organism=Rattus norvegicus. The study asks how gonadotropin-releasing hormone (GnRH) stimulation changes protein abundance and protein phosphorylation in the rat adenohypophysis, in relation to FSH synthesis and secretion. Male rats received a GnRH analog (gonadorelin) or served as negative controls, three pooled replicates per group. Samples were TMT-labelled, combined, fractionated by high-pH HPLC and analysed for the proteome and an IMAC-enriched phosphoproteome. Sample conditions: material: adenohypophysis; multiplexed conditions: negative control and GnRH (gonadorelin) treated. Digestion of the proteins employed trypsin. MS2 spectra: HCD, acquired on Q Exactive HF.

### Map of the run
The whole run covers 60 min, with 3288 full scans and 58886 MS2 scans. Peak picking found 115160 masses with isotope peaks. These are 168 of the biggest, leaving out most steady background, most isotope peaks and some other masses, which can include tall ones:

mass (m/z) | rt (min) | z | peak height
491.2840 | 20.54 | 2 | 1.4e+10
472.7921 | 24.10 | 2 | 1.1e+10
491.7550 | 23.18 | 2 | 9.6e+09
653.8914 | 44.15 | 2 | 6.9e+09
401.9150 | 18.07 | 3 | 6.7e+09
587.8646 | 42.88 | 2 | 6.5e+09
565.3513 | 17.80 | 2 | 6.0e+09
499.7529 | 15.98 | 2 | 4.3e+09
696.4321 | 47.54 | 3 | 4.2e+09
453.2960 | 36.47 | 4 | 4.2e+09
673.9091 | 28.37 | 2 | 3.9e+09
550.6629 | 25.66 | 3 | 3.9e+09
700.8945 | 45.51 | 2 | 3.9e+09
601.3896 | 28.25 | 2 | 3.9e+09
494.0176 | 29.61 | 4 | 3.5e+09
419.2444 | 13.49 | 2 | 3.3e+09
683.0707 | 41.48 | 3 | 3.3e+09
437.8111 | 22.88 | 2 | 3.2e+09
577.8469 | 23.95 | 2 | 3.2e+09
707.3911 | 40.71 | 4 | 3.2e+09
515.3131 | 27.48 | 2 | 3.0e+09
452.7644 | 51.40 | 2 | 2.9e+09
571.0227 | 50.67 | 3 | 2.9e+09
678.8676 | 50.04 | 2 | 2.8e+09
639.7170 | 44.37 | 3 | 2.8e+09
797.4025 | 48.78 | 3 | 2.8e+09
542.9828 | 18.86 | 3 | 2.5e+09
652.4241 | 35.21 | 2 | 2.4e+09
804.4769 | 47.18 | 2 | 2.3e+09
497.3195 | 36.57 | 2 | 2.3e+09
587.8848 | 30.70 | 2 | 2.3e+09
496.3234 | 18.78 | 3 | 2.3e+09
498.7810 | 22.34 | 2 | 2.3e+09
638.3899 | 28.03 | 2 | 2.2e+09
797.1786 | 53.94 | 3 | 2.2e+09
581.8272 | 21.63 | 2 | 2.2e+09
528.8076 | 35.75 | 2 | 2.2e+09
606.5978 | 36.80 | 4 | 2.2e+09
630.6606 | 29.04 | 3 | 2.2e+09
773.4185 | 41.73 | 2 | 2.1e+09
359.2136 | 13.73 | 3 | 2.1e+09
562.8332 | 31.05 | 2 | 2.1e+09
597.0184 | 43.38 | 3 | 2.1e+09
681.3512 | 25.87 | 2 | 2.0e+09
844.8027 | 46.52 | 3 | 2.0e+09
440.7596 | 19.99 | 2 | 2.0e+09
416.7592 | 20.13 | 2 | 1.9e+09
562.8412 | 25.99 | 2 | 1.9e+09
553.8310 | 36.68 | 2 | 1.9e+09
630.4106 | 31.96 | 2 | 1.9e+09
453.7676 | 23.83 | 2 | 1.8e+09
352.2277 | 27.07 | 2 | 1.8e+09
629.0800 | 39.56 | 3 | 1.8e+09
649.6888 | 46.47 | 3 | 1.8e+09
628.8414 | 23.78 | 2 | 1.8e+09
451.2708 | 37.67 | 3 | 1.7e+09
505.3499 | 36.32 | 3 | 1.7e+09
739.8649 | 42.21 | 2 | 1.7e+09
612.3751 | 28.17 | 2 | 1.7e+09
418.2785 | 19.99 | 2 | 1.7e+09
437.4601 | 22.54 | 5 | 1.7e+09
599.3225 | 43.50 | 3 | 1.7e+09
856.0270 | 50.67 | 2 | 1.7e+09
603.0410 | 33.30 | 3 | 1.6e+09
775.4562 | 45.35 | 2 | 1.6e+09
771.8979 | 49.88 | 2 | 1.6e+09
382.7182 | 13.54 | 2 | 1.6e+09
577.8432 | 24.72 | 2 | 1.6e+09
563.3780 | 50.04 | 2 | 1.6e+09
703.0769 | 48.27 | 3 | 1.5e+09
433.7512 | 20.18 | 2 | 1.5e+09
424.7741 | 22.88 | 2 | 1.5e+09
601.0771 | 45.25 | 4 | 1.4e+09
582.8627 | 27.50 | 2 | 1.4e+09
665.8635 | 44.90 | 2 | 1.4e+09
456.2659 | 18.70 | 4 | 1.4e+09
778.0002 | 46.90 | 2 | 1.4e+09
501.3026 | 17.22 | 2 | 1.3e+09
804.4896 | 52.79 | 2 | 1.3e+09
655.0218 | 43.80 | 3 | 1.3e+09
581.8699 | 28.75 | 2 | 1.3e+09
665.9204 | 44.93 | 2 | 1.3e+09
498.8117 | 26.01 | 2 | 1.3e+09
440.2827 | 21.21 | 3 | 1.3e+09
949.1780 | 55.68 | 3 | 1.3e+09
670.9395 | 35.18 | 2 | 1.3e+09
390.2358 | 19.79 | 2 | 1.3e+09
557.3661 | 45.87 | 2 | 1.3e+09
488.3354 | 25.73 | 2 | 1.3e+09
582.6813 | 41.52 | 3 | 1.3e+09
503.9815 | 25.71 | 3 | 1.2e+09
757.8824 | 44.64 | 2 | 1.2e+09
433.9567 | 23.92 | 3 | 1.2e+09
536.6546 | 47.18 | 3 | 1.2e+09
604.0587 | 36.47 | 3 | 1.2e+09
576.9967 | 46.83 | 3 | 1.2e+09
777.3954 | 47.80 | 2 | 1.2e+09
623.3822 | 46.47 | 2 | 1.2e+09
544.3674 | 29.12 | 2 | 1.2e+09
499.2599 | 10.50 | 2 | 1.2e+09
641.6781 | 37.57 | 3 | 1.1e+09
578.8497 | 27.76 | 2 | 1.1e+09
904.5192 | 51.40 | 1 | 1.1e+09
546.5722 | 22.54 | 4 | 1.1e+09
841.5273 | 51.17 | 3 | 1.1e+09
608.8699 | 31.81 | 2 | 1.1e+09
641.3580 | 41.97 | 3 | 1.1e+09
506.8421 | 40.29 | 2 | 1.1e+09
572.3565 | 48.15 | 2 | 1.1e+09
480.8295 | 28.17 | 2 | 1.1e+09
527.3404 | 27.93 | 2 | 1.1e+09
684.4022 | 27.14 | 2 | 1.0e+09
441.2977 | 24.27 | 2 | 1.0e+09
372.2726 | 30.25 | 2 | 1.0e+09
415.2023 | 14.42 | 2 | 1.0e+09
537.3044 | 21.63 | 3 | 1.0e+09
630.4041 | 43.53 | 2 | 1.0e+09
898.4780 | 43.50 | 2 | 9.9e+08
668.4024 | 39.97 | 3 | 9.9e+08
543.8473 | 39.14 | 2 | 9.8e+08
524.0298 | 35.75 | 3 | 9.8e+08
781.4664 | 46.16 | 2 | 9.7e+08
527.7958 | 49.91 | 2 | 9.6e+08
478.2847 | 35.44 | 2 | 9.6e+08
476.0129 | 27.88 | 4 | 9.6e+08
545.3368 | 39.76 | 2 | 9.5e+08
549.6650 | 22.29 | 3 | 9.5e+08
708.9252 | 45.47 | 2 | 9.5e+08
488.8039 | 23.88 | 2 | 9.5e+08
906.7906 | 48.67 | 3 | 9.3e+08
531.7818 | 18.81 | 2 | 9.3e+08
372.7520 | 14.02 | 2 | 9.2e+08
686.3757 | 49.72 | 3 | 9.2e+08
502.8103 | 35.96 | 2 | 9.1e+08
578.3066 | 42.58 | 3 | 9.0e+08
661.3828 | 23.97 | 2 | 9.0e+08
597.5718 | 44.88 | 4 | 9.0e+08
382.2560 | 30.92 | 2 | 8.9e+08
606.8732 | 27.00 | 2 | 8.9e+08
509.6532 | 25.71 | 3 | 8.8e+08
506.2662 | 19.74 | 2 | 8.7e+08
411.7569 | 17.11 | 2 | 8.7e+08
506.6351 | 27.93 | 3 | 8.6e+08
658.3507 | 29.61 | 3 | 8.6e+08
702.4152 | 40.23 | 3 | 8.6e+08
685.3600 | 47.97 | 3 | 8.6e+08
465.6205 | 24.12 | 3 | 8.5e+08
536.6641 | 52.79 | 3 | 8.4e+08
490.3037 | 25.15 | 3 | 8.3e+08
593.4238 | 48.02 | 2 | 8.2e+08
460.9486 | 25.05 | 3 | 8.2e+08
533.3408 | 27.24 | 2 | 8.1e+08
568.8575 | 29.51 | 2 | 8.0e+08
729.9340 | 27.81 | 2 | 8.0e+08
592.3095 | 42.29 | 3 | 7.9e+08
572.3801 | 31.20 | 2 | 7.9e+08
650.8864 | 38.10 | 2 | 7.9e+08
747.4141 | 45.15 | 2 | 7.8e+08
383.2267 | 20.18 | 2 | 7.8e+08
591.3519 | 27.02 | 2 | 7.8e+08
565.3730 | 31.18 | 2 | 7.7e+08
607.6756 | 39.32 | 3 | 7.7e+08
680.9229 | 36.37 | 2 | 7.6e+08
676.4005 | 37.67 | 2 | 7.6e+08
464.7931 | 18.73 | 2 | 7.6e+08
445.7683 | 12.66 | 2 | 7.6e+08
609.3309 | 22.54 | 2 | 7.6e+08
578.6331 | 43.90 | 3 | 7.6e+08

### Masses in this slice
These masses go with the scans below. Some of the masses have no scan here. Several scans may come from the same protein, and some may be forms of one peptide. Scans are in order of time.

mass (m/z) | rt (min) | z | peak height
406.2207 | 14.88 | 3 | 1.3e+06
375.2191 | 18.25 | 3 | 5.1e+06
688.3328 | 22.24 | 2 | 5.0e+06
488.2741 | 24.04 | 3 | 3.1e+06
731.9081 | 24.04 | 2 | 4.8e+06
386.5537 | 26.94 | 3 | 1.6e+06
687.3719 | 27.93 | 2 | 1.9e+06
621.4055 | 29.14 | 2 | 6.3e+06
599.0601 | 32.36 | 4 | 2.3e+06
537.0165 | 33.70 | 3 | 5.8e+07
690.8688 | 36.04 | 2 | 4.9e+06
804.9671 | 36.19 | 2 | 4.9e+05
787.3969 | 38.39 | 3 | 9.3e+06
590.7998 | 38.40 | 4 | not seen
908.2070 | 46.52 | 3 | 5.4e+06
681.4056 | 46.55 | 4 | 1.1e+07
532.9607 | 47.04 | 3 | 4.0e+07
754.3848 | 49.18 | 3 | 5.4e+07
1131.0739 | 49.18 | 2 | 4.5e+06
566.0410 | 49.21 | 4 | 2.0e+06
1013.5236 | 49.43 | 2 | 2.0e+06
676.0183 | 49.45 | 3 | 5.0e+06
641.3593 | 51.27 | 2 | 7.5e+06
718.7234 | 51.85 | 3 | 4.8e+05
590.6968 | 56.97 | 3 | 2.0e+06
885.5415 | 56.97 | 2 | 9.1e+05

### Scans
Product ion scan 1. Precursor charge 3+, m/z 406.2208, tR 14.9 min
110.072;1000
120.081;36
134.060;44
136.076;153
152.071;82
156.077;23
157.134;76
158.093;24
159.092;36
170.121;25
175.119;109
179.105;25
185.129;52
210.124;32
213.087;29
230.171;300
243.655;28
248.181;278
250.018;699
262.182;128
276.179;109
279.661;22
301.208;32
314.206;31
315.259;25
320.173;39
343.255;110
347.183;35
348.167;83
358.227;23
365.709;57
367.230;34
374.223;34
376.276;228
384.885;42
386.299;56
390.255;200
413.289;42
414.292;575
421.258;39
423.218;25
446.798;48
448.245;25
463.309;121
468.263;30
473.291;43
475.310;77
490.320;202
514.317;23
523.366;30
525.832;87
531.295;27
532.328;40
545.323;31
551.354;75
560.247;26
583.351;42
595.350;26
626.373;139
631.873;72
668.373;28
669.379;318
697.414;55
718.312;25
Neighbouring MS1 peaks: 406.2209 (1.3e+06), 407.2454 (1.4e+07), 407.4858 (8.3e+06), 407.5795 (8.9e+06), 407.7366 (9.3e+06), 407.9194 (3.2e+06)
Interpreted peaks: 110.072 = Imm-H | 120.081 = Imm-F | 158.093 = y1-NH3 | 175.119 = y1 | 230.171 = whole tag | 279.661 = y4^2 | 301.208 = b1 | 421.258 = y3 | 448.245 = b2
Assignment: (tmt)-AM(ox)PGGHVFR
How sure: 98%
Alternative assignments: nothing close
Protein: Hdc homolog, cell cycle regulator (Heca, F1M590)

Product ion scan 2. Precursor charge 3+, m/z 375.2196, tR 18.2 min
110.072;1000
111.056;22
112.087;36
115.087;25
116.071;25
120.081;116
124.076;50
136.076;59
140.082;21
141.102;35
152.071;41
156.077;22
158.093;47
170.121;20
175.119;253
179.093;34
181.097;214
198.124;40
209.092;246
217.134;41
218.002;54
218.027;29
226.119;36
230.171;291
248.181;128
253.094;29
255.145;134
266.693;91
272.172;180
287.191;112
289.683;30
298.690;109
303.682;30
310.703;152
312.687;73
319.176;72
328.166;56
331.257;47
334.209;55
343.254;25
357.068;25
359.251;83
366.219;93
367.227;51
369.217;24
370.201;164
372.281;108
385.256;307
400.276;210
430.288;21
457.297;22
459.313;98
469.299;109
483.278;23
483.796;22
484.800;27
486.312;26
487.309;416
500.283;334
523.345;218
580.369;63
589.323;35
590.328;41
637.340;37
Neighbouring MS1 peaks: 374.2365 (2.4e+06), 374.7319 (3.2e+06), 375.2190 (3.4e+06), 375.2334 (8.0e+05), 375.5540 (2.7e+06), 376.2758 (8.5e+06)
Interpreted peaks: 110.072 = Imm-H | 112.087 = Imm-R-NH3 | 158.093 = y1-NH3 | 175.119 = y1 | 230.171 = whole tag | 253.094 = int HD | 255.145 = y2-NH3 | 272.172 = y2 | 287.191 = b1 | 303.682 = b4-H2O^2 | 312.687 = b4^2 | 319.176 = y5^2 | 369.217 = precursor-H2O^3 | 370.201 = b5^2 | 372.281 = a2 | 385.256 = y3 | 400.276 = b2 | 459.313 = a3 | 469.299 = b3-H2O | 487.309 = b3 | 500.283 = y4 | 637.340 = y5
Assignment: (tmt)-GLSHDLPR
How sure: 99%
Alternative assignments: nothing close
Protein: Hdc homolog, cell cycle regulator (Heca, F1M590)

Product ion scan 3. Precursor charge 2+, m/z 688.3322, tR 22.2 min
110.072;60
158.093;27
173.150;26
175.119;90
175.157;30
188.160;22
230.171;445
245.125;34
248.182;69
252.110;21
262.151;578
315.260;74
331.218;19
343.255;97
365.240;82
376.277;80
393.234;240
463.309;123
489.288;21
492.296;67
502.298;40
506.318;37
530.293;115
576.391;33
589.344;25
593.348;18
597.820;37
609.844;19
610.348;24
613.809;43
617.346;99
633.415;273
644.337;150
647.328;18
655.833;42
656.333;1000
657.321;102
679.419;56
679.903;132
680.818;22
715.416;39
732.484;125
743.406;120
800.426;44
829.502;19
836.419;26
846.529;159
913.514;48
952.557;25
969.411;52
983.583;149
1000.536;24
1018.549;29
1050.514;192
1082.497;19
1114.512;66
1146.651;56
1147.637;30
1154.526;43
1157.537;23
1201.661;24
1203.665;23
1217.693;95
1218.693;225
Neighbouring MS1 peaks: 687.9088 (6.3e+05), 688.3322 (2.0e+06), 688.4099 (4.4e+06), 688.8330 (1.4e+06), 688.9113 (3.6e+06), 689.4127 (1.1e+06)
Interpreted peaks: 158.093 = y1-NH3 | 175.119 = y1 | 230.171 = whole tag | 245.125 = y2-NH3 | 262.151 = y2 | 315.260 = a1 | 343.255 = b1 | 506.318 = b2 | 593.348 = b3 | 656.333 = precursor-CH4SO^2 | 836.419 = b5-CH4SO | 969.411 = y8-CH4SO | 1050.514 = b7-CH4SO | 1114.512 = b7
Assignment: (tmt)-IYSM(ox)C(cam)VDSR
How sure: 99%
Alternative assignments: nothing close
Protein: VPS35 endosomal protein-sorting factor-like (Vps35l, Q5XI83)
Looks chimeric with: (tmt)-YHNVGLSK(tmt)/2 at m/z 688.41, with 376.277 = y1 | 463.309 = y2 | 530.293 = b2 | 576.391 = y3 | 633.415 = y4 | 644.337 = b3 | 732.484 = y5 | 743.406 = b4 | 800.426 = b5 | 846.529 = y6 | 913.514 = b6 | 983.583 = y7 | 1000.536 = b7

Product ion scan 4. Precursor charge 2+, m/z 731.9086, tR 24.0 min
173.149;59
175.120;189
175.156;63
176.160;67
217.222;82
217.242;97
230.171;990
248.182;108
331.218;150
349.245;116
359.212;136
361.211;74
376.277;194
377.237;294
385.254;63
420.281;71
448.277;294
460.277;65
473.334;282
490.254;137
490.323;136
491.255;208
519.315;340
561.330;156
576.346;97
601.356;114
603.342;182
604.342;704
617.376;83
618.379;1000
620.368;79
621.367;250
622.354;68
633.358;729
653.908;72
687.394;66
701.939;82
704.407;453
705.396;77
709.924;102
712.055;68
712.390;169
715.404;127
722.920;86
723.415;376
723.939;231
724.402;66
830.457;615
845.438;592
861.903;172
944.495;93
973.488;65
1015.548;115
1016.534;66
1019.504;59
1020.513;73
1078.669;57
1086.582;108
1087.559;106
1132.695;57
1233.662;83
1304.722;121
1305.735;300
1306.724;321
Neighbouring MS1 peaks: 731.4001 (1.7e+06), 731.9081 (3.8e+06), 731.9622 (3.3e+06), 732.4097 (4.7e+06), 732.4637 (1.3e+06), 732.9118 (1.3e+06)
Interpreted peaks: 230.171 = whole tag | 349.245 = a1 | 376.277 = y1 | 377.237 = b1 | 420.281 = a2 | 448.277 = b2 | 490.323 = y2 | 519.315 = b3 | 601.356 = y3-NH3 | 618.379 = y3 | 633.358 = b4 | 712.390 = b5-H2O | 830.457 = y5 | 845.438 = b6 | 944.495 = y6 | 973.488 = b7 | 1015.548 = y7 | 1086.582 = y8
Assignment: (tmt)-FAANPN(deam)QNK(tmt)
How sure: 99%
Alternative assignments: nothing close
Protein: ELAV-like protein 1 (Elavl1, B5DF91)

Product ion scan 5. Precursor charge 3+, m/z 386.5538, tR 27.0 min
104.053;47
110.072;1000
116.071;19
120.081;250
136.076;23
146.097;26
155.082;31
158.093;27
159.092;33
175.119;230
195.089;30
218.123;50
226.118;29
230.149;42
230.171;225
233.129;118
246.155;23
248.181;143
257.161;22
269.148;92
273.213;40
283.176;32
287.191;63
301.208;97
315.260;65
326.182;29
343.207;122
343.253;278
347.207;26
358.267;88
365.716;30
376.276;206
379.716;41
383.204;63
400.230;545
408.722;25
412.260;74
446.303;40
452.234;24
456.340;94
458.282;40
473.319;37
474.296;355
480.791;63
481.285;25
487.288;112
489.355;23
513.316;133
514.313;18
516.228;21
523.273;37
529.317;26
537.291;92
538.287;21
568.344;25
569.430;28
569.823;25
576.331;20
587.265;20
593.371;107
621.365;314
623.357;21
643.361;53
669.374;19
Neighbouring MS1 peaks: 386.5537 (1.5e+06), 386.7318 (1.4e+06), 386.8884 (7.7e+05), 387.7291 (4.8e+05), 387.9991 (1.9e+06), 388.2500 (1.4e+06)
Interpreted peaks: 104.053 = Imm-M | 110.072 = Imm-H | 120.081 = Imm-F | 155.082 = int GP | 158.093 = y1-NH3 | 175.119 = y1 | 195.089 = int HG | 226.118 = int GPA | 230.171 = whole tag | 246.155 = y2 | 269.148 = y5^2 | 315.260 = a1 | 326.182 = y3-NH3 | 343.207 = y3 | 343.253 = b1 | 379.716 = b4^2 | 383.204 = y4-NH3 | 400.230 = y4 | 446.303 = a2 | 474.296 = b2 | 537.291 = y5 | 593.371 = a3 | 621.365 = b3
Assignment: (tmt)-LMFHGPAR
How sure: 99%
Alternative assignments: nothing close
Protein: ATP-binding cassette, subfamily G (WHITE), member 3 (Abcg3l1, D4A896)

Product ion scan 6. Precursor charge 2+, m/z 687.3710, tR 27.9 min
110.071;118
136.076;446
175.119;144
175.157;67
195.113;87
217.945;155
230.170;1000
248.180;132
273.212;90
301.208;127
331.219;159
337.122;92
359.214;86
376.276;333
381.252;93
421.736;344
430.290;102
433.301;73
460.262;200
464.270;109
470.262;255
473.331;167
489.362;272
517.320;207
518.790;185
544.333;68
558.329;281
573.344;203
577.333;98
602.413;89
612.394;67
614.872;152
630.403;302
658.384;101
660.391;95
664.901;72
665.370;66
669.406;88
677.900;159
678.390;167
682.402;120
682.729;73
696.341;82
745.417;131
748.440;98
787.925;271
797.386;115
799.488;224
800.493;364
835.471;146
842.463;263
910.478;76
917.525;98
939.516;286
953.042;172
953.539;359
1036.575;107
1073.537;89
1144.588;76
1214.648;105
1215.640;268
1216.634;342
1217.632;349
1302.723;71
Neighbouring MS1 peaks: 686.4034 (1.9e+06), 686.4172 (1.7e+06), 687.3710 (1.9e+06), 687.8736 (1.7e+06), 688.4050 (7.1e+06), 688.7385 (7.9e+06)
Interpreted peaks: 136.076 = Imm-Y | 230.170 = whole tag | 273.212 = a1 | 301.208 = b1 | 376.276 = y1 | 464.270 = b2 | 660.391 = b4-H2O | 696.341 = y3 | 797.386 = y4 | 910.478 = y5 | 1073.537 = y6
Assignment: (tmt)-AYLTC(cam)C(cam)K(tmt)
How sure: 99%
Alternative assignments: nothing close
Protein: Zinc finger FYVE domain-containing protein 26 (Zfyve26, D4A8G9)

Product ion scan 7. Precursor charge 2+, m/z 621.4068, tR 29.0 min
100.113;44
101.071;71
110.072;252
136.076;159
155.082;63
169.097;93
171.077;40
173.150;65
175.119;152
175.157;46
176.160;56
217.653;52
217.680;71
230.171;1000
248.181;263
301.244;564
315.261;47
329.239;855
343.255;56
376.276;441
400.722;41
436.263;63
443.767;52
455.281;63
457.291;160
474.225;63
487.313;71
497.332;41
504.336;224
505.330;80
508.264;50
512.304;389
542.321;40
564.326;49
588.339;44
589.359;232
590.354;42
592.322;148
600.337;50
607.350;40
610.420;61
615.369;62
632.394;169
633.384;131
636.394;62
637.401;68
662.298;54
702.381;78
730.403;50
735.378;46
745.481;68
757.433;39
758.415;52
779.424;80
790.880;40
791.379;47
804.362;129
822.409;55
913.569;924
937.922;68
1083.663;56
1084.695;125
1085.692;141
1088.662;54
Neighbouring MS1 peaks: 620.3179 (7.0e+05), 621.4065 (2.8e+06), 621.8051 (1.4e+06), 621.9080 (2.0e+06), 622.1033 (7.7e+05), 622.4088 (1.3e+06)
Interpreted peaks: 101.071 = Imm-Q | 169.097 = int PA | 230.171 = whole tag | 301.244 = a1 | 329.239 = b1 | 376.276 = y1 | 457.291 = y6^2 | 487.313 = y2-NH3 | 497.332 = b3 | 504.336 = y2 | 610.420 = b4 | 615.369 = y3-NH3 | 632.394 = y3 | 745.481 = y4 | 913.569 = y6
Assignment: (tmt)-VPAIQQK(tmt)
How sure: 50%
Alternative assignments: (tmt)-VPALQQK(tmt) 50%
The sequence fits with Ile and with Leu.
Protein: WASH complex subunit 3 (Washc3, D3ZKX1)

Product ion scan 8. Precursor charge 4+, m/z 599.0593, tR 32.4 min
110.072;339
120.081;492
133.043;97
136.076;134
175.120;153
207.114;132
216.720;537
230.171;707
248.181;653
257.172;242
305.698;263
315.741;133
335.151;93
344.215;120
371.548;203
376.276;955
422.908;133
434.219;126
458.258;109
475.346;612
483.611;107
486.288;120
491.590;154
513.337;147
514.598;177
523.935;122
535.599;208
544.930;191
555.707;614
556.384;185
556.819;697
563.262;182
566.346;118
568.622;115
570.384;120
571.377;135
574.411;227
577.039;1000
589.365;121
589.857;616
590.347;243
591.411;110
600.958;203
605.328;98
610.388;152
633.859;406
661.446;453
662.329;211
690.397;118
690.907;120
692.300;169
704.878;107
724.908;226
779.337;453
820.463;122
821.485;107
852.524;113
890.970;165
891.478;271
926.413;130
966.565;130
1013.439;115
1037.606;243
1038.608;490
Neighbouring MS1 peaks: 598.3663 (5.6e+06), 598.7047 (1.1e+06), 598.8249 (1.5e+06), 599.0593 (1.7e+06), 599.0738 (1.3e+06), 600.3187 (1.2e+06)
Interpreted peaks: 110.072 = Imm-H | 120.081 = Imm-F | 133.043 = Imm-C(cam) | 175.120 = y1 | 230.171 = whole tag | 335.151 = y2 | 371.548 = b5^3 | 422.908 = b7^3 | 434.219 = y3 | 556.819 = b5^2 | 563.262 = y4 | 633.859 = b7^2 | 690.397 = b8^2 | 692.300 = y5 | 724.908 = b9-H2O^2 | 779.337 = y6 | 926.413 = y7 | 1013.439 = y8
Assignment: (tmt)-LK(tmt)HC(cam)DPGLSFSEEVC(cam)R with an M+1 precursor
How sure: 99%
Alternative assignments: nothing close
Protein: Vascular endothelial growth factor C (Vegfc, O35757)

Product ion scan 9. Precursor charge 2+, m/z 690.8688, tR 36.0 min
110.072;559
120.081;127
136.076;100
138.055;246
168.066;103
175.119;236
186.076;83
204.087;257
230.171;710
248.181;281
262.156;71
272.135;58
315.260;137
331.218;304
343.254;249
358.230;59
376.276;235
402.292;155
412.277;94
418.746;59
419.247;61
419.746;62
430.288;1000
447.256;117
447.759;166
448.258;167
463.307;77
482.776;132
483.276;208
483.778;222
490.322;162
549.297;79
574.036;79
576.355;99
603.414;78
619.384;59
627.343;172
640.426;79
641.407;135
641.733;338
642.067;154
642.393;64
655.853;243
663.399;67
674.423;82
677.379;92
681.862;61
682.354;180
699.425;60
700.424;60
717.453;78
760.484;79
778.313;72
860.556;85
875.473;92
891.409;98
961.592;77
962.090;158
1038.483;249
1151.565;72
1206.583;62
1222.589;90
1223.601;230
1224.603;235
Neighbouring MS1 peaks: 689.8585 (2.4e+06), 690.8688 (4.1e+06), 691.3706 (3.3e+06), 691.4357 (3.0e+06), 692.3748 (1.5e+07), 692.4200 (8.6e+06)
Interpreted peaks: 120.081 = Imm-F | 175.119 = y1 | 230.171 = whole tag | 272.135 = y2-NH3 | 315.260 = a1 | 343.254 = b1 | 490.322 = b2 | 603.414 = b3 | 681.862 = precursor-H2O^2 | 682.354 = precursor-NH3^2 | 700.424 = b4-NH3 | 717.453 = b4 | 891.409 = y8 | 1038.483 = y9
Assignment: (tmt)-LFLNSC(cam)GANR
How sure: 99%
Alternative assignments: nothing close
Protein: Vascular endothelial growth factor C (Vegfc, O35757)

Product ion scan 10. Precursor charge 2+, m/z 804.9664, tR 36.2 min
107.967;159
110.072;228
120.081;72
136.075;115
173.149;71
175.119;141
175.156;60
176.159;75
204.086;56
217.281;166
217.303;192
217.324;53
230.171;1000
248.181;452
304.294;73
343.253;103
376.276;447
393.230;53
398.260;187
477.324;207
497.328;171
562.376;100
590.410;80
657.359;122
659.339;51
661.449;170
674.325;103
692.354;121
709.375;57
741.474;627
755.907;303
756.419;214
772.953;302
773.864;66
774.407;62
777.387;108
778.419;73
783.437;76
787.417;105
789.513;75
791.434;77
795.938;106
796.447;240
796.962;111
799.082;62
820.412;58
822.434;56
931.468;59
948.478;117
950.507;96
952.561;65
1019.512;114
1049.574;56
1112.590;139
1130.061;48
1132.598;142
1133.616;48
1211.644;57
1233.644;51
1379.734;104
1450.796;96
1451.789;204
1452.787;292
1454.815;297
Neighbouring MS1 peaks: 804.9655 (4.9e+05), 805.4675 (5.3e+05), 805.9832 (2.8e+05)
Interpreted peaks: 136.075 = Imm-Y | 230.171 = whole tag | 376.276 = y1 | 398.260 = b2 | 477.324 = y2 | 497.328 = b3 | 590.410 = y3 | 657.359 = b4 | 661.449 = y4 | 789.513 = y5 | 796.447 = precursor-NH3^2 | 820.412 = b5 | 931.468 = b6-NH3 | 948.478 = b6 | 952.561 = y6 | 1019.512 = b7 | 1112.590 = y7 | 1132.598 = b8 | 1211.644 = y8 | 1233.644 = b9
Assignment: (tmt)-PAVC(cam)YQAITK(tmt)
How sure: 99%
Alternative assignments: nothing close
Protein: Cytokine-like nuclear factor N-PAC (Glyr1, Q5RKH0)

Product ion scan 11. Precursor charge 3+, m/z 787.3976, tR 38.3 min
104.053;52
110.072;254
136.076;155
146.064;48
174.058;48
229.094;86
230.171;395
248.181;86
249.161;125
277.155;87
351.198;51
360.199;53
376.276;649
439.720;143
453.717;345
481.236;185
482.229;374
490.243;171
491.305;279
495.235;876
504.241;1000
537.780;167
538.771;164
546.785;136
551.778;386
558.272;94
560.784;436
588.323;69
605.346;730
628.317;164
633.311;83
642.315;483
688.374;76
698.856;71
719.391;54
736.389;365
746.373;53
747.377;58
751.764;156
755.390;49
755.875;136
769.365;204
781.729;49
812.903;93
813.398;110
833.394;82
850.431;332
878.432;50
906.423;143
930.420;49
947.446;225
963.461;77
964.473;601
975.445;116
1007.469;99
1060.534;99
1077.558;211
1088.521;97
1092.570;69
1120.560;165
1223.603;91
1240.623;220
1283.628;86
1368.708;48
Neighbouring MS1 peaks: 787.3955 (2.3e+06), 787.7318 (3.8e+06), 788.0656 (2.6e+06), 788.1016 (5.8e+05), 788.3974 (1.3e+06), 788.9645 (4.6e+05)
Interpreted peaks: 104.053 = Imm-M | 110.072 = Imm-H | 136.076 = Imm-Y | 146.064 = a1 | 174.058 = b1 | 229.094 = int NN | 230.171 = whole tag | 249.161 = int IY-CO | 277.155 = int IY | 376.276 = y1 | 453.717 = b7^2 | 491.305 = y2 | 495.235 = b8-H2O^2 | 504.241 = b8^2 | 551.778 = b9-H2O^2 | 558.272 = b4 | 560.784 = b9^2 | 588.323 = y3-NH3 | 605.346 = y3 | 633.311 = b10-H2O^2 | 642.315 = b10^2 | 698.856 = b11^2 | 736.389 = y4 | 755.875 = b12^2 | 769.365 = b6 | 812.903 = b13^2 | 813.398 = b13^2 M+1 | 850.431 = y5 | 878.432 = a7 | 906.423 = b7 | 947.446 = y6-NH3 | 964.473 = y6 | 1007.469 = b8 | 1060.534 = y7-NH3 | 1077.558 = y7 | 1092.570 = a9 | 1120.560 = b9 | 1223.603 = y8-NH3 | 1240.623 = y8 | 1283.628 = b10
Assignment: (ac)-MDIRPNHTIYINNMNDK(tmt)
How sure: 99%
Alternative assignments: nothing close
Protein: Small nuclear ribonucleoprotein polypeptide B2 (Snrpb2, A0ABK0KZ46)

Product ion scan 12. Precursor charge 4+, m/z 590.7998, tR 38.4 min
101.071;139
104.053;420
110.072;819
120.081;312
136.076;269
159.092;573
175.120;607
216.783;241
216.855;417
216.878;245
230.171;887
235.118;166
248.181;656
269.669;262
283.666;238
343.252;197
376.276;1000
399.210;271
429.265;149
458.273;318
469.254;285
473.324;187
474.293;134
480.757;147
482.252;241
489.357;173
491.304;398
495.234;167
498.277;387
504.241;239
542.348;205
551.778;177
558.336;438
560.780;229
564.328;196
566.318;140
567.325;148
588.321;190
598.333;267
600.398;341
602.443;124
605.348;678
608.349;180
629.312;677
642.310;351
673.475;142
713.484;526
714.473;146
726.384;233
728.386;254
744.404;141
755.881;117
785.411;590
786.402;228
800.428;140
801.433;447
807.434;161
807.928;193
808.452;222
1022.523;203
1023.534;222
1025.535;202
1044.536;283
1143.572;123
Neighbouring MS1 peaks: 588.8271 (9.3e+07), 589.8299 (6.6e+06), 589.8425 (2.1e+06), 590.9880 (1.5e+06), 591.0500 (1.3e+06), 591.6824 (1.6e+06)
The same neutral mass as scan 11, at another charge and at about the same time. The peaks in common include scan 11's b8^2, b9^2, b10^2, b12^2, y1, y2 and y3.
Interpreted peaks: 104.053 = Imm-M | 110.072 = Imm-H | 136.076 = Imm-Y | 230.171 = whole tag | 376.276 = y1 | 491.304 = y2 | 495.234 = b8-H2O^2 | 504.241 = b8^2 | 551.778 = b9-H2O^2 | 560.780 = b9^2 | 588.321 = y3-NH3 | 605.348 = y3 | 642.310 = b10^2 | 755.881 = b12^2
Assignment: (ac)-MDIRPNHTIYINNMNDK(tmt)
How sure: 90%
Alternative assignments: nothing close
Protein: Small nuclear ribonucleoprotein polypeptide B2 (Snrpb2, A0ABK0KZ46)

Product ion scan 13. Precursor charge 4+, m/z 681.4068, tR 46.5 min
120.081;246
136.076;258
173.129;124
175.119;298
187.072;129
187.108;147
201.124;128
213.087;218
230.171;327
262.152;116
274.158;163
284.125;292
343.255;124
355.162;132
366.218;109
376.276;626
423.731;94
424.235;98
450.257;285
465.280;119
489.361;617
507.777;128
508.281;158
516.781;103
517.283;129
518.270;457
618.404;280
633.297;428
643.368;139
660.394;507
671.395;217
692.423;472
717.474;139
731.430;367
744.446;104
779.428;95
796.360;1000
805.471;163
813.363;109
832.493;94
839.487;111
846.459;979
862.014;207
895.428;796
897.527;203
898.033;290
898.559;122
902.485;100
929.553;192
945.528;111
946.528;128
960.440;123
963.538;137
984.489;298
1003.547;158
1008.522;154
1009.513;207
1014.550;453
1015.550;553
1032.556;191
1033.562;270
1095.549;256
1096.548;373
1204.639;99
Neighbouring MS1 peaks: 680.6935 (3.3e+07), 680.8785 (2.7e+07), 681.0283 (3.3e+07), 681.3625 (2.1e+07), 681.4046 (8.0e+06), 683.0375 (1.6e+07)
Interpreted peaks: 230.171 = whole tag | 284.125 = int APD | 343.255 = b1 | 376.276 = y1 | 465.280 = y6^2 | 489.361 = y2 | 508.281 = int PEIAP | 618.404 = y3 | 671.395 = b4 | 692.423 = b9^2 | 717.474 = y4 | 805.471 = b11^2 | 832.493 = y5 | 862.014 = b12^2 | 897.527 = b13^2 | 898.033 = b13^2 M+1 | 929.553 = y6
Assignment: (tmt)-LAQEVANAK(tmt)PEIAPDVELK(tmt)
How sure: 99%
Alternative assignments: nothing close
Protein: Deoxynucleoside triphosphate triphosphohydrolase SAMHD1 (Samhd1, D3Z898)
Looks chimeric with: (tmt)-YGPIADVSIVYDQQSR/3 at m/z 680.69, with 175.119 = y1 | 262.152 = y2 | 450.257 = b2 | 518.270 = y4 | 633.297 = y5 | 660.394 = b4 | 731.430 = b5 | 796.360 = y6 | 846.459 = b6 | 895.428 = y7 | 945.528 = b7 | 1032.556 = b8 | 1095.549 = y9

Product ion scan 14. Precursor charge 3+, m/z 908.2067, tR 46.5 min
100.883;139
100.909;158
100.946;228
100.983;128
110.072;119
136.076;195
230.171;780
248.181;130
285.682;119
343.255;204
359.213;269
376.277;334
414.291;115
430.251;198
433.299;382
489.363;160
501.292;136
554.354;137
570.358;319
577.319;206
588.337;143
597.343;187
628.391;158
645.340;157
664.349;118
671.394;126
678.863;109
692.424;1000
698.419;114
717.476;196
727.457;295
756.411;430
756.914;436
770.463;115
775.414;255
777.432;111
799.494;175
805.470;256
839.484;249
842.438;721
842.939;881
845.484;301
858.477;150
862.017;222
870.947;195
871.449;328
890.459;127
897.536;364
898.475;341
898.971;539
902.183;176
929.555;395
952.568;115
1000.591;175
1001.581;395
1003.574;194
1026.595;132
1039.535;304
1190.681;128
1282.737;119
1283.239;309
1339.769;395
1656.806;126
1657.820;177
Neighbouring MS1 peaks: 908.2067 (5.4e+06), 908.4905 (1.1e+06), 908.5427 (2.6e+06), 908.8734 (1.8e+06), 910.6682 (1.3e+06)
The same neutral mass as scan 13, in a different charge state and at about the same time. The peaks in common include that scan's b9^2, b11^2, b12^2, b13^2, y1, y2, y4 and y6.
Interpreted peaks: 230.171 = whole tag | 343.255 = b1 | 376.277 = y1 | 414.291 = b2 | 489.363 = y2 | 671.394 = b4 | 692.424 = b9^2 | 717.476 = y4 | 770.463 = b5 | 805.470 = b11^2 | 862.017 = b12^2 | 897.536 = b13^2 | 929.555 = y6 | 1000.591 = y7 | 1003.574 = b15^2 | 1026.595 = b8 | 1190.681 = y18^2 | 1339.769 = y10
Assignment: (tmt)-LAQEVANAK(tmt)PEIAPDVELK(tmt)
How sure: 99%
Alternative assignments: nothing close
Protein: Deoxynucleoside triphosphate triphosphohydrolase SAMHD1 (Samhd1, D3Z898)
Looks chimeric with: (tmt)-GPAVGIDLGTTYSC(cam)VGVFQHGK(tmt)/3 at m/z 907.82, with 433.299 = y2 | 554.354 = b4 | 570.358 = y3 | 698.419 = y4 | 839.484 = b7 | 845.484 = y5 | 952.568 = b8 | 1001.581 = y7

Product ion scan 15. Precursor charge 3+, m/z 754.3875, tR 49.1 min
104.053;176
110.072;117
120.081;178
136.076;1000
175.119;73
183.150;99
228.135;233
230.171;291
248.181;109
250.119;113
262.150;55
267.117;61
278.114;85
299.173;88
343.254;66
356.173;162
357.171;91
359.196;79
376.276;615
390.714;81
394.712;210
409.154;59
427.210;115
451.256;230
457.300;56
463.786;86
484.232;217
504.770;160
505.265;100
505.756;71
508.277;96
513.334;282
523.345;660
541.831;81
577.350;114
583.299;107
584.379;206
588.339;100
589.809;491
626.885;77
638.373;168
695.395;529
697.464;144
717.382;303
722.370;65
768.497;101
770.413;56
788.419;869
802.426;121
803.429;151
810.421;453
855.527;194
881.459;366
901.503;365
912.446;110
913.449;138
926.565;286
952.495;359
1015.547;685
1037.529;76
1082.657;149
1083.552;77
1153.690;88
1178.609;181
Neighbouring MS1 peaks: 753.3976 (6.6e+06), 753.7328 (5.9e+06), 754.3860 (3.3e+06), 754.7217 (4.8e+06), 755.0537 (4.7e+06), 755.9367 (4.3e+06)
Interpreted peaks: 104.053 = Imm-M | 120.081 = Imm-F | 136.076 = Imm-Y | 228.135 = int IN | 230.171 = whole tag | 250.119 = int NY-CO | 278.114 = int NY | 299.173 = int AIN | 343.254 = b1 | 376.276 = y1 | 409.154 = int NYM | 457.300 = b2 | 523.345 = y2 | 588.339 = b3 | 638.373 = y3 | 695.395 = y4 | 717.382 = b4 | 770.413 = b5-H2O | 788.419 = b5 | 810.421 = y5 | 881.459 = y6 | 901.503 = b6 | 952.495 = y7 | 1015.547 = b7 | 1178.609 = b8
Assignment: (tmt)-LNMEAINYMAADGDFK(tmt)
How sure: 99%
Alternative assignments: nothing close
Protein: Galectin-1 (Lgals1, P11762)

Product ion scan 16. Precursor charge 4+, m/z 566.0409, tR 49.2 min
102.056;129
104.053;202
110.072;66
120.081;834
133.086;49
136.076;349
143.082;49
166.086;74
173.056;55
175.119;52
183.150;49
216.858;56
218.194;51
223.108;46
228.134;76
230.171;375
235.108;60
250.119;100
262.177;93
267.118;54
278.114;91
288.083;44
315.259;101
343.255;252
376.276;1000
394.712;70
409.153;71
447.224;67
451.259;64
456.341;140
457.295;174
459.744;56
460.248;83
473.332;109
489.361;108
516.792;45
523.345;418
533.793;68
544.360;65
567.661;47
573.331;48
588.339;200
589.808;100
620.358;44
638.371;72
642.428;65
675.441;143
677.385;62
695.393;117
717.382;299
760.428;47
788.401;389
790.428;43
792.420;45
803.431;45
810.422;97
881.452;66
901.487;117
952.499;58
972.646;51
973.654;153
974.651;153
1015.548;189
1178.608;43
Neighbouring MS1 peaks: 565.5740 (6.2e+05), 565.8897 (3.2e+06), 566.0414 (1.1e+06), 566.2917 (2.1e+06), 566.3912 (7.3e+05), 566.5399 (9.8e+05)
Same neutral mass as scan 15, in a different charge state and at about the same time. Recurring here: scan 15's b8, y1, y2, y3, y4, y5, y6 and y7.
Interpreted peaks: 102.056 = Imm-E | 104.053 = Imm-M | 120.081 = Imm-F | 136.076 = Imm-Y | 143.082 = int AA | 173.056 = int DG | 228.134 = int IN | 230.171 = whole tag | 250.119 = int NY-CO | 262.177 = y2^2 | 278.114 = int NY | 288.083 = int DGD | 315.259 = a1 | 343.255 = b1 | 376.276 = y1 | 409.153 = int NYM | 457.295 = b2 | 523.345 = y2 | 588.339 = b3 | 620.358 = y3-H2O | 638.371 = y3 | 677.385 = y4-H2O | 695.393 = y4 | 717.382 = b4 | 810.422 = y5 | 881.452 = y6 | 952.499 = y7 | 1015.548 = b7 | 1178.608 = b8
Assignment: (tmt)-LNMEAINYMAADGDFK(tmt)
How sure: 99%
Alternative assignments: nothing close
Protein: Galectin-1 (Lgals1, P11762)

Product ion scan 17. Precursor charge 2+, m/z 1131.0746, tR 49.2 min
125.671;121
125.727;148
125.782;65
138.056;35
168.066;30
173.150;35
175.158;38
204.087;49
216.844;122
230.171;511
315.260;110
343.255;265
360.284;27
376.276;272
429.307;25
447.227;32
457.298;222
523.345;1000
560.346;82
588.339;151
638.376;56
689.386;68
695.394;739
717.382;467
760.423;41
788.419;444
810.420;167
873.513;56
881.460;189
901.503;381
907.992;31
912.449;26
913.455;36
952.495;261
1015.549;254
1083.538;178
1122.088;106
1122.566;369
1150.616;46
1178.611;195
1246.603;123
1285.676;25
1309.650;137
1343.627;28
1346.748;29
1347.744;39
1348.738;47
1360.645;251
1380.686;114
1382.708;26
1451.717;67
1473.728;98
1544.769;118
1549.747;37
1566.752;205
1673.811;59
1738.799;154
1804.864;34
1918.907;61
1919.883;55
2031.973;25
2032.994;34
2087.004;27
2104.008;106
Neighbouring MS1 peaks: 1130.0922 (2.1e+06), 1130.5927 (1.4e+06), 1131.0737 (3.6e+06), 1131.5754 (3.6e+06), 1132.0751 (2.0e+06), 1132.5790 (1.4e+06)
The same neutral mass as scan 16, in a different charge state and at about the same time. Shared peaks include that scan's b8, y1, y2, y3, y4, y5, y6 and y7.
Interpreted peaks: 230.171 = whole tag | 315.260 = a1 | 343.255 = b1 | 376.276 = y1 | 429.307 = a2 | 457.298 = b2 | 523.345 = y2 | 560.346 = a3 | 588.339 = b3 | 638.376 = y3 | 689.386 = a4 | 695.394 = y4 | 717.382 = b4 | 760.423 = a5 | 788.419 = b5 | 810.420 = y5 | 873.513 = a6 | 881.460 = y6 | 901.503 = b6 | 952.495 = y7 | 1015.549 = b7 | 1083.538 = y8 | 1122.566 = precursor-NH3^2 | 1150.616 = a8 | 1178.611 = b8 | 1246.603 = y9 | 1309.650 = b9 | 1343.627 = y10-NH3 | 1360.645 = y10 | 1380.686 = b10 | 1451.717 = b11 | 1473.728 = y11 | 1544.769 = y12 | 1566.752 = b12 | 1673.811 = y13 | 1738.799 = b14 | 1804.864 = y14 | 1918.907 = y15
Assignment: (tmt)-LNMEAINYMAADGDFK(tmt)
How sure: 99%
Alternative assignments: nothing close
Protein: Galectin-1 (Lgals1, P11762)

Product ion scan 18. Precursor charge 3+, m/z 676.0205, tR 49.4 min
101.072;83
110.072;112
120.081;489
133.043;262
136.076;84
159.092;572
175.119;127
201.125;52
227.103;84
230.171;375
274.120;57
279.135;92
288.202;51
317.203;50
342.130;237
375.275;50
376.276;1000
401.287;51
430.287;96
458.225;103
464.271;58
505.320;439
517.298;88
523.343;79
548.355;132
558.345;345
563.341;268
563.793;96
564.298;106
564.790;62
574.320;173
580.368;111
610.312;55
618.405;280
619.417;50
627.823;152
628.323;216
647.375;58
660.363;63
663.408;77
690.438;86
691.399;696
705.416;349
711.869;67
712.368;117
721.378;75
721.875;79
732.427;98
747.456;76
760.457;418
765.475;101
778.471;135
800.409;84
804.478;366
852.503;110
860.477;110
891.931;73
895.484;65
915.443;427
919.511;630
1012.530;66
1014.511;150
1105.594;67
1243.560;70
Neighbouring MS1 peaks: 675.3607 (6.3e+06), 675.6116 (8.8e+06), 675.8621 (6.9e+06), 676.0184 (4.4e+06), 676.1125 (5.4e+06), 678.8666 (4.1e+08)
Interpreted peaks: 120.081 = Imm-F | 133.043 = Imm-C(cam) | 159.092 = Imm-W | 230.171 = whole tag | 342.130 = int PED | 376.276 = y1 | 505.320 = y2 | 517.298 = b2 | 574.320 = b3 | 618.405 = y3 | 747.456 = y4-H2O | 765.475 = y4 | 800.409 = b5 | 852.503 = y5 | 915.443 = b6 | 1012.530 = y6 | 1014.511 = b7 | 1243.560 = b9-H2O
Assignment: (tmt)-TWGPEDVC(cam)SFLEK(tmt)
How sure: 99%
Alternative assignments: nothing close
Protein: Deoxynucleoside triphosphate triphosphohydrolase SAMHD1 (Samhd1, D3Z898)
Looks chimeric with: (tmt)-GLTMLDHEQVSPEDLGAQFLIR/4 at m/z 675.36, with 175.119 = y1 | 288.202 = y2 | 401.287 = y3 | 548.355 = y4 | 804.478 = y7 | 860.477 = b6

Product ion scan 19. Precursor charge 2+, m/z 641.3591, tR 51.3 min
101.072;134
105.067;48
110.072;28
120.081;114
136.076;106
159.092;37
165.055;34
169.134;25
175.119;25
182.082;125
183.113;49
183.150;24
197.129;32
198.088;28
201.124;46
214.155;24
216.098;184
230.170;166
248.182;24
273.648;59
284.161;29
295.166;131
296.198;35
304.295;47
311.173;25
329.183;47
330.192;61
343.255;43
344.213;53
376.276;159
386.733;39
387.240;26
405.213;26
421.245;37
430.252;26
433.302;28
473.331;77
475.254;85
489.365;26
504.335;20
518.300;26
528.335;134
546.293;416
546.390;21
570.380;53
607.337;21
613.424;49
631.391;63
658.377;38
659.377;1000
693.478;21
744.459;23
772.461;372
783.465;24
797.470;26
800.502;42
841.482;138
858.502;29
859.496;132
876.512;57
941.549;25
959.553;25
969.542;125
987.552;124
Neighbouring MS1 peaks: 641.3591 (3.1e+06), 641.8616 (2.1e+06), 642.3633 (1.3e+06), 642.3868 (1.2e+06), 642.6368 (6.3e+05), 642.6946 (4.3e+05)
Interpreted peaks: 101.072 = Imm-Q | 136.076 = Imm-Y | 182.082 = y1 | 183.113 = int LS-H2O | 198.088 = int SQ-H2O | 201.124 = int LS | 216.098 = int SQ | 230.170 = whole tag | 295.166 = y2 | 311.173 = int LSQ-H2O | 329.183 = int LSQ | 344.213 = b1 | 405.213 = y3-H2O | 475.254 = b2 | 518.300 = a3 | 546.293 = b3 | 659.377 = b4 | 772.461 = b5 | 841.482 = b6-H2O | 859.496 = b6 | 959.553 = a7 | 969.542 = b7-H2O | 987.552 = b7
Assignment: (tmt)-NMALLSQLY
How sure: 99%
Alternative assignments: nothing close
Protein: ELAV-like protein 1 (Elavl1, B5DF91)

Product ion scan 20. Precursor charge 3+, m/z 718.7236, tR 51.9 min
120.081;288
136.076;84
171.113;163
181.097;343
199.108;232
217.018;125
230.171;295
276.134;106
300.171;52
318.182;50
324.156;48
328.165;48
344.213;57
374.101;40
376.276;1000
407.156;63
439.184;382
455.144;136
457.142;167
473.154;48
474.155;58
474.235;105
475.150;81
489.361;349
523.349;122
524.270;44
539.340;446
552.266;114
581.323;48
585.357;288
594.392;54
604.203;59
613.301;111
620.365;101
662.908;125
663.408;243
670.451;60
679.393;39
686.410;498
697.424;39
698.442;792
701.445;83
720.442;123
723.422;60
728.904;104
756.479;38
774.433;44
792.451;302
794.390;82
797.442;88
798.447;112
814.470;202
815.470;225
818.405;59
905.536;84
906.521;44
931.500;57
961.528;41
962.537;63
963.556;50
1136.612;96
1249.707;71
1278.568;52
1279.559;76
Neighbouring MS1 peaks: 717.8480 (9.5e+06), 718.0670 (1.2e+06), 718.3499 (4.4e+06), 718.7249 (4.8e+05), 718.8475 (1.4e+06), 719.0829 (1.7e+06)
Interpreted peaks: 120.081 = Imm-F | 230.171 = whole tag | 376.276 = y1 | 523.349 = y2 | 594.392 = y3 | 723.422 = y4 | 818.405 = b6 | 931.500 = b7
Assignment: (tmt)-SDGDTILLNC(cam)LEAFK(tmt)
How sure: 90%
Alternative assignments: nothing close
Protein: Zinc finger FYVE domain-containing protein 26 (Zfyve26, D4A8G9)

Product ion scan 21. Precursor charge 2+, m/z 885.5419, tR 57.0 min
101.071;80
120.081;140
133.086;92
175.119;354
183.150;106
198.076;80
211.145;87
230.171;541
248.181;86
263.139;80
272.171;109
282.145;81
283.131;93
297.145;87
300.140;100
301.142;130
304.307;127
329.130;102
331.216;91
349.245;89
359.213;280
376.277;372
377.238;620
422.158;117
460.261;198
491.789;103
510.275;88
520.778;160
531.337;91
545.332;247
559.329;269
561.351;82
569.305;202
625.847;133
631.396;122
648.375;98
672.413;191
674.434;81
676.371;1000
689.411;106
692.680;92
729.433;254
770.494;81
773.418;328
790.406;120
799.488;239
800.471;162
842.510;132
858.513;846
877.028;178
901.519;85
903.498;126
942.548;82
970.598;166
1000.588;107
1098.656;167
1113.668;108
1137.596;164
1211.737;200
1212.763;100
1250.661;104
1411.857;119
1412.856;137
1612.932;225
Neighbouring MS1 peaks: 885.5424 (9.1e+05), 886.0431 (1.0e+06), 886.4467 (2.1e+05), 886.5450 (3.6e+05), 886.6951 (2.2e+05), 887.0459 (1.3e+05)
Interpreted peaks: 101.071 = Imm-Q | 175.119 = y1 | 230.171 = whole tag | 331.216 = a1 | 359.213 = b1 | 377.238 = y6-NH3^2 | 460.261 = b2 | 531.337 = a3 | 559.329 = b3 | 672.413 = b4 | 770.494 = y6 | 800.471 = b5 | 877.028 = precursor-NH3^2 | 901.519 = b6 | 970.598 = y8 | 1000.588 = b7 | 1098.656 = y9 | 1113.668 = b8 | 1211.737 = y10 | 1411.857 = y12 | 1412.856 = y12 M+1
Assignment: (tmt)-ETVLQTVLQLIQR
How sure: 99%
Alternative assignments: nothing close
Protein: UMP-CMP kinase 2, mitochondrial (Cmpk2, D3ZC63)

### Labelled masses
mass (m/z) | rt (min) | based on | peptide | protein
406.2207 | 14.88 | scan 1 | (tmt)-AM(ox)PGGHVFR | Heca
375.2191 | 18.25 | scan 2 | (tmt)-GLSHDLPR | Heca
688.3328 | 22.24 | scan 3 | (tmt)-IYSM(ox)C(cam)VDSR | Vps35l
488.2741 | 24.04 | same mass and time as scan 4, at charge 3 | (tmt)-FAANPN(deam)QNK(tmt) | Elavl1
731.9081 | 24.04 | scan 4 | (tmt)-FAANPN(deam)QNK(tmt) | Elavl1
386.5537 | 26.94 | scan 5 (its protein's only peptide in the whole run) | (tmt)-LMFHGPAR | Abcg3l1 (rests on one peptide)
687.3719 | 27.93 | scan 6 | (tmt)-AYLTC(cam)C(cam)K(tmt) | Zfyve26
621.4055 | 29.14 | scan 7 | (tmt)-VPAIQQK(tmt) (I or L uncertain) | Washc3
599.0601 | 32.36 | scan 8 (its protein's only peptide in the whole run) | (tmt)-LK(tmt)HC(cam)DPGLSFSEEVC(cam)R with an M+1 precursor | Vegfc (rests on one peptide)
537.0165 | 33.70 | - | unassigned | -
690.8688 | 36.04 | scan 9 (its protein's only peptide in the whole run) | (tmt)-LFLNSC(cam)GANR | Vegfc (rests on one peptide)
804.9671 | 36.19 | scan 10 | (tmt)-PAVC(cam)YQAITK(tmt) | Glyr1
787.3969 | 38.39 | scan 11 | (ac)-MDIRPNHTIYINNMNDK(tmt) | Snrpb2
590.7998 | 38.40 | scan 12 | (ac)-MDIRPNHTIYINNMNDK(tmt) | Snrpb2
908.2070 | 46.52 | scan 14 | (tmt)-LAQEVANAK(tmt)PEIAPDVELK(tmt) | Samhd1
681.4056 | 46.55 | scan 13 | (tmt)-LAQEVANAK(tmt)PEIAPDVELK(tmt) | Samhd1
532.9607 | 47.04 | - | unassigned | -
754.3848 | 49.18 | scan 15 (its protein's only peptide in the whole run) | (tmt)-LNMEAINYMAADGDFK(tmt) | Lgals1 (rests on one peptide)
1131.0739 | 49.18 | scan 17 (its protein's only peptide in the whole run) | (tmt)-LNMEAINYMAADGDFK(tmt) | Lgals1 (rests on one peptide)
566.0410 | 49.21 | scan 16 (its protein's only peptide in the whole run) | (tmt)-LNMEAINYMAADGDFK(tmt) | Lgals1 (rests on one peptide)
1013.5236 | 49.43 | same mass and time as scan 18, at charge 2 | (tmt)-TWGPEDVC(cam)SFLEK(tmt) | Samhd1
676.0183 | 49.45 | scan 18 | (tmt)-TWGPEDVC(cam)SFLEK(tmt) | Samhd1
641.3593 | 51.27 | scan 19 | (tmt)-NMALLSQLY | Elavl1
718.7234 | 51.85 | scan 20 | (tmt)-SDGDTILLNC(cam)LEAFK(tmt) | Zfyve26
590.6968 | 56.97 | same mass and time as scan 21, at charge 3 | (tmt)-ETVLQTVLQLIQR | Cmpk2
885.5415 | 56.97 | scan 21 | (tmt)-ETVLQTVLQLIQR | Cmpk2

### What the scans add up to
- Scans 1 and 2: 2 peptides of Hdc homolog, cell cycle regulator (Heca, F1M590). These scans cover residues 234-241 and 310-318 of its 543 residues.
- Scans 4 and 19: 2 peptides of ELAV-like protein 1 (Elavl1, B5DF91). These scans cover residues 183-200 of its 326 residues.
- Scans 6 and 20: 2 peptides of Zinc finger FYVE domain-containing protein 26 (Zfyve26, D4A8G9). These scans cover residues 2441-2455 and 2478-2484 of its 2542 residues.
- Scans 8 and 9: 2 peptides of Vascular endothelial growth factor C (Vegfc, O35757). These scans cover residues 319-328 and 388-403 of its 415 residues.
- Scans 13, 14 and 18: 2 peptides of Deoxynucleoside triphosphate triphosphohydrolase SAMHD1 (Samhd1, D3Z898). These scans cover residues 43-55 and 480-498 of its 620 residues.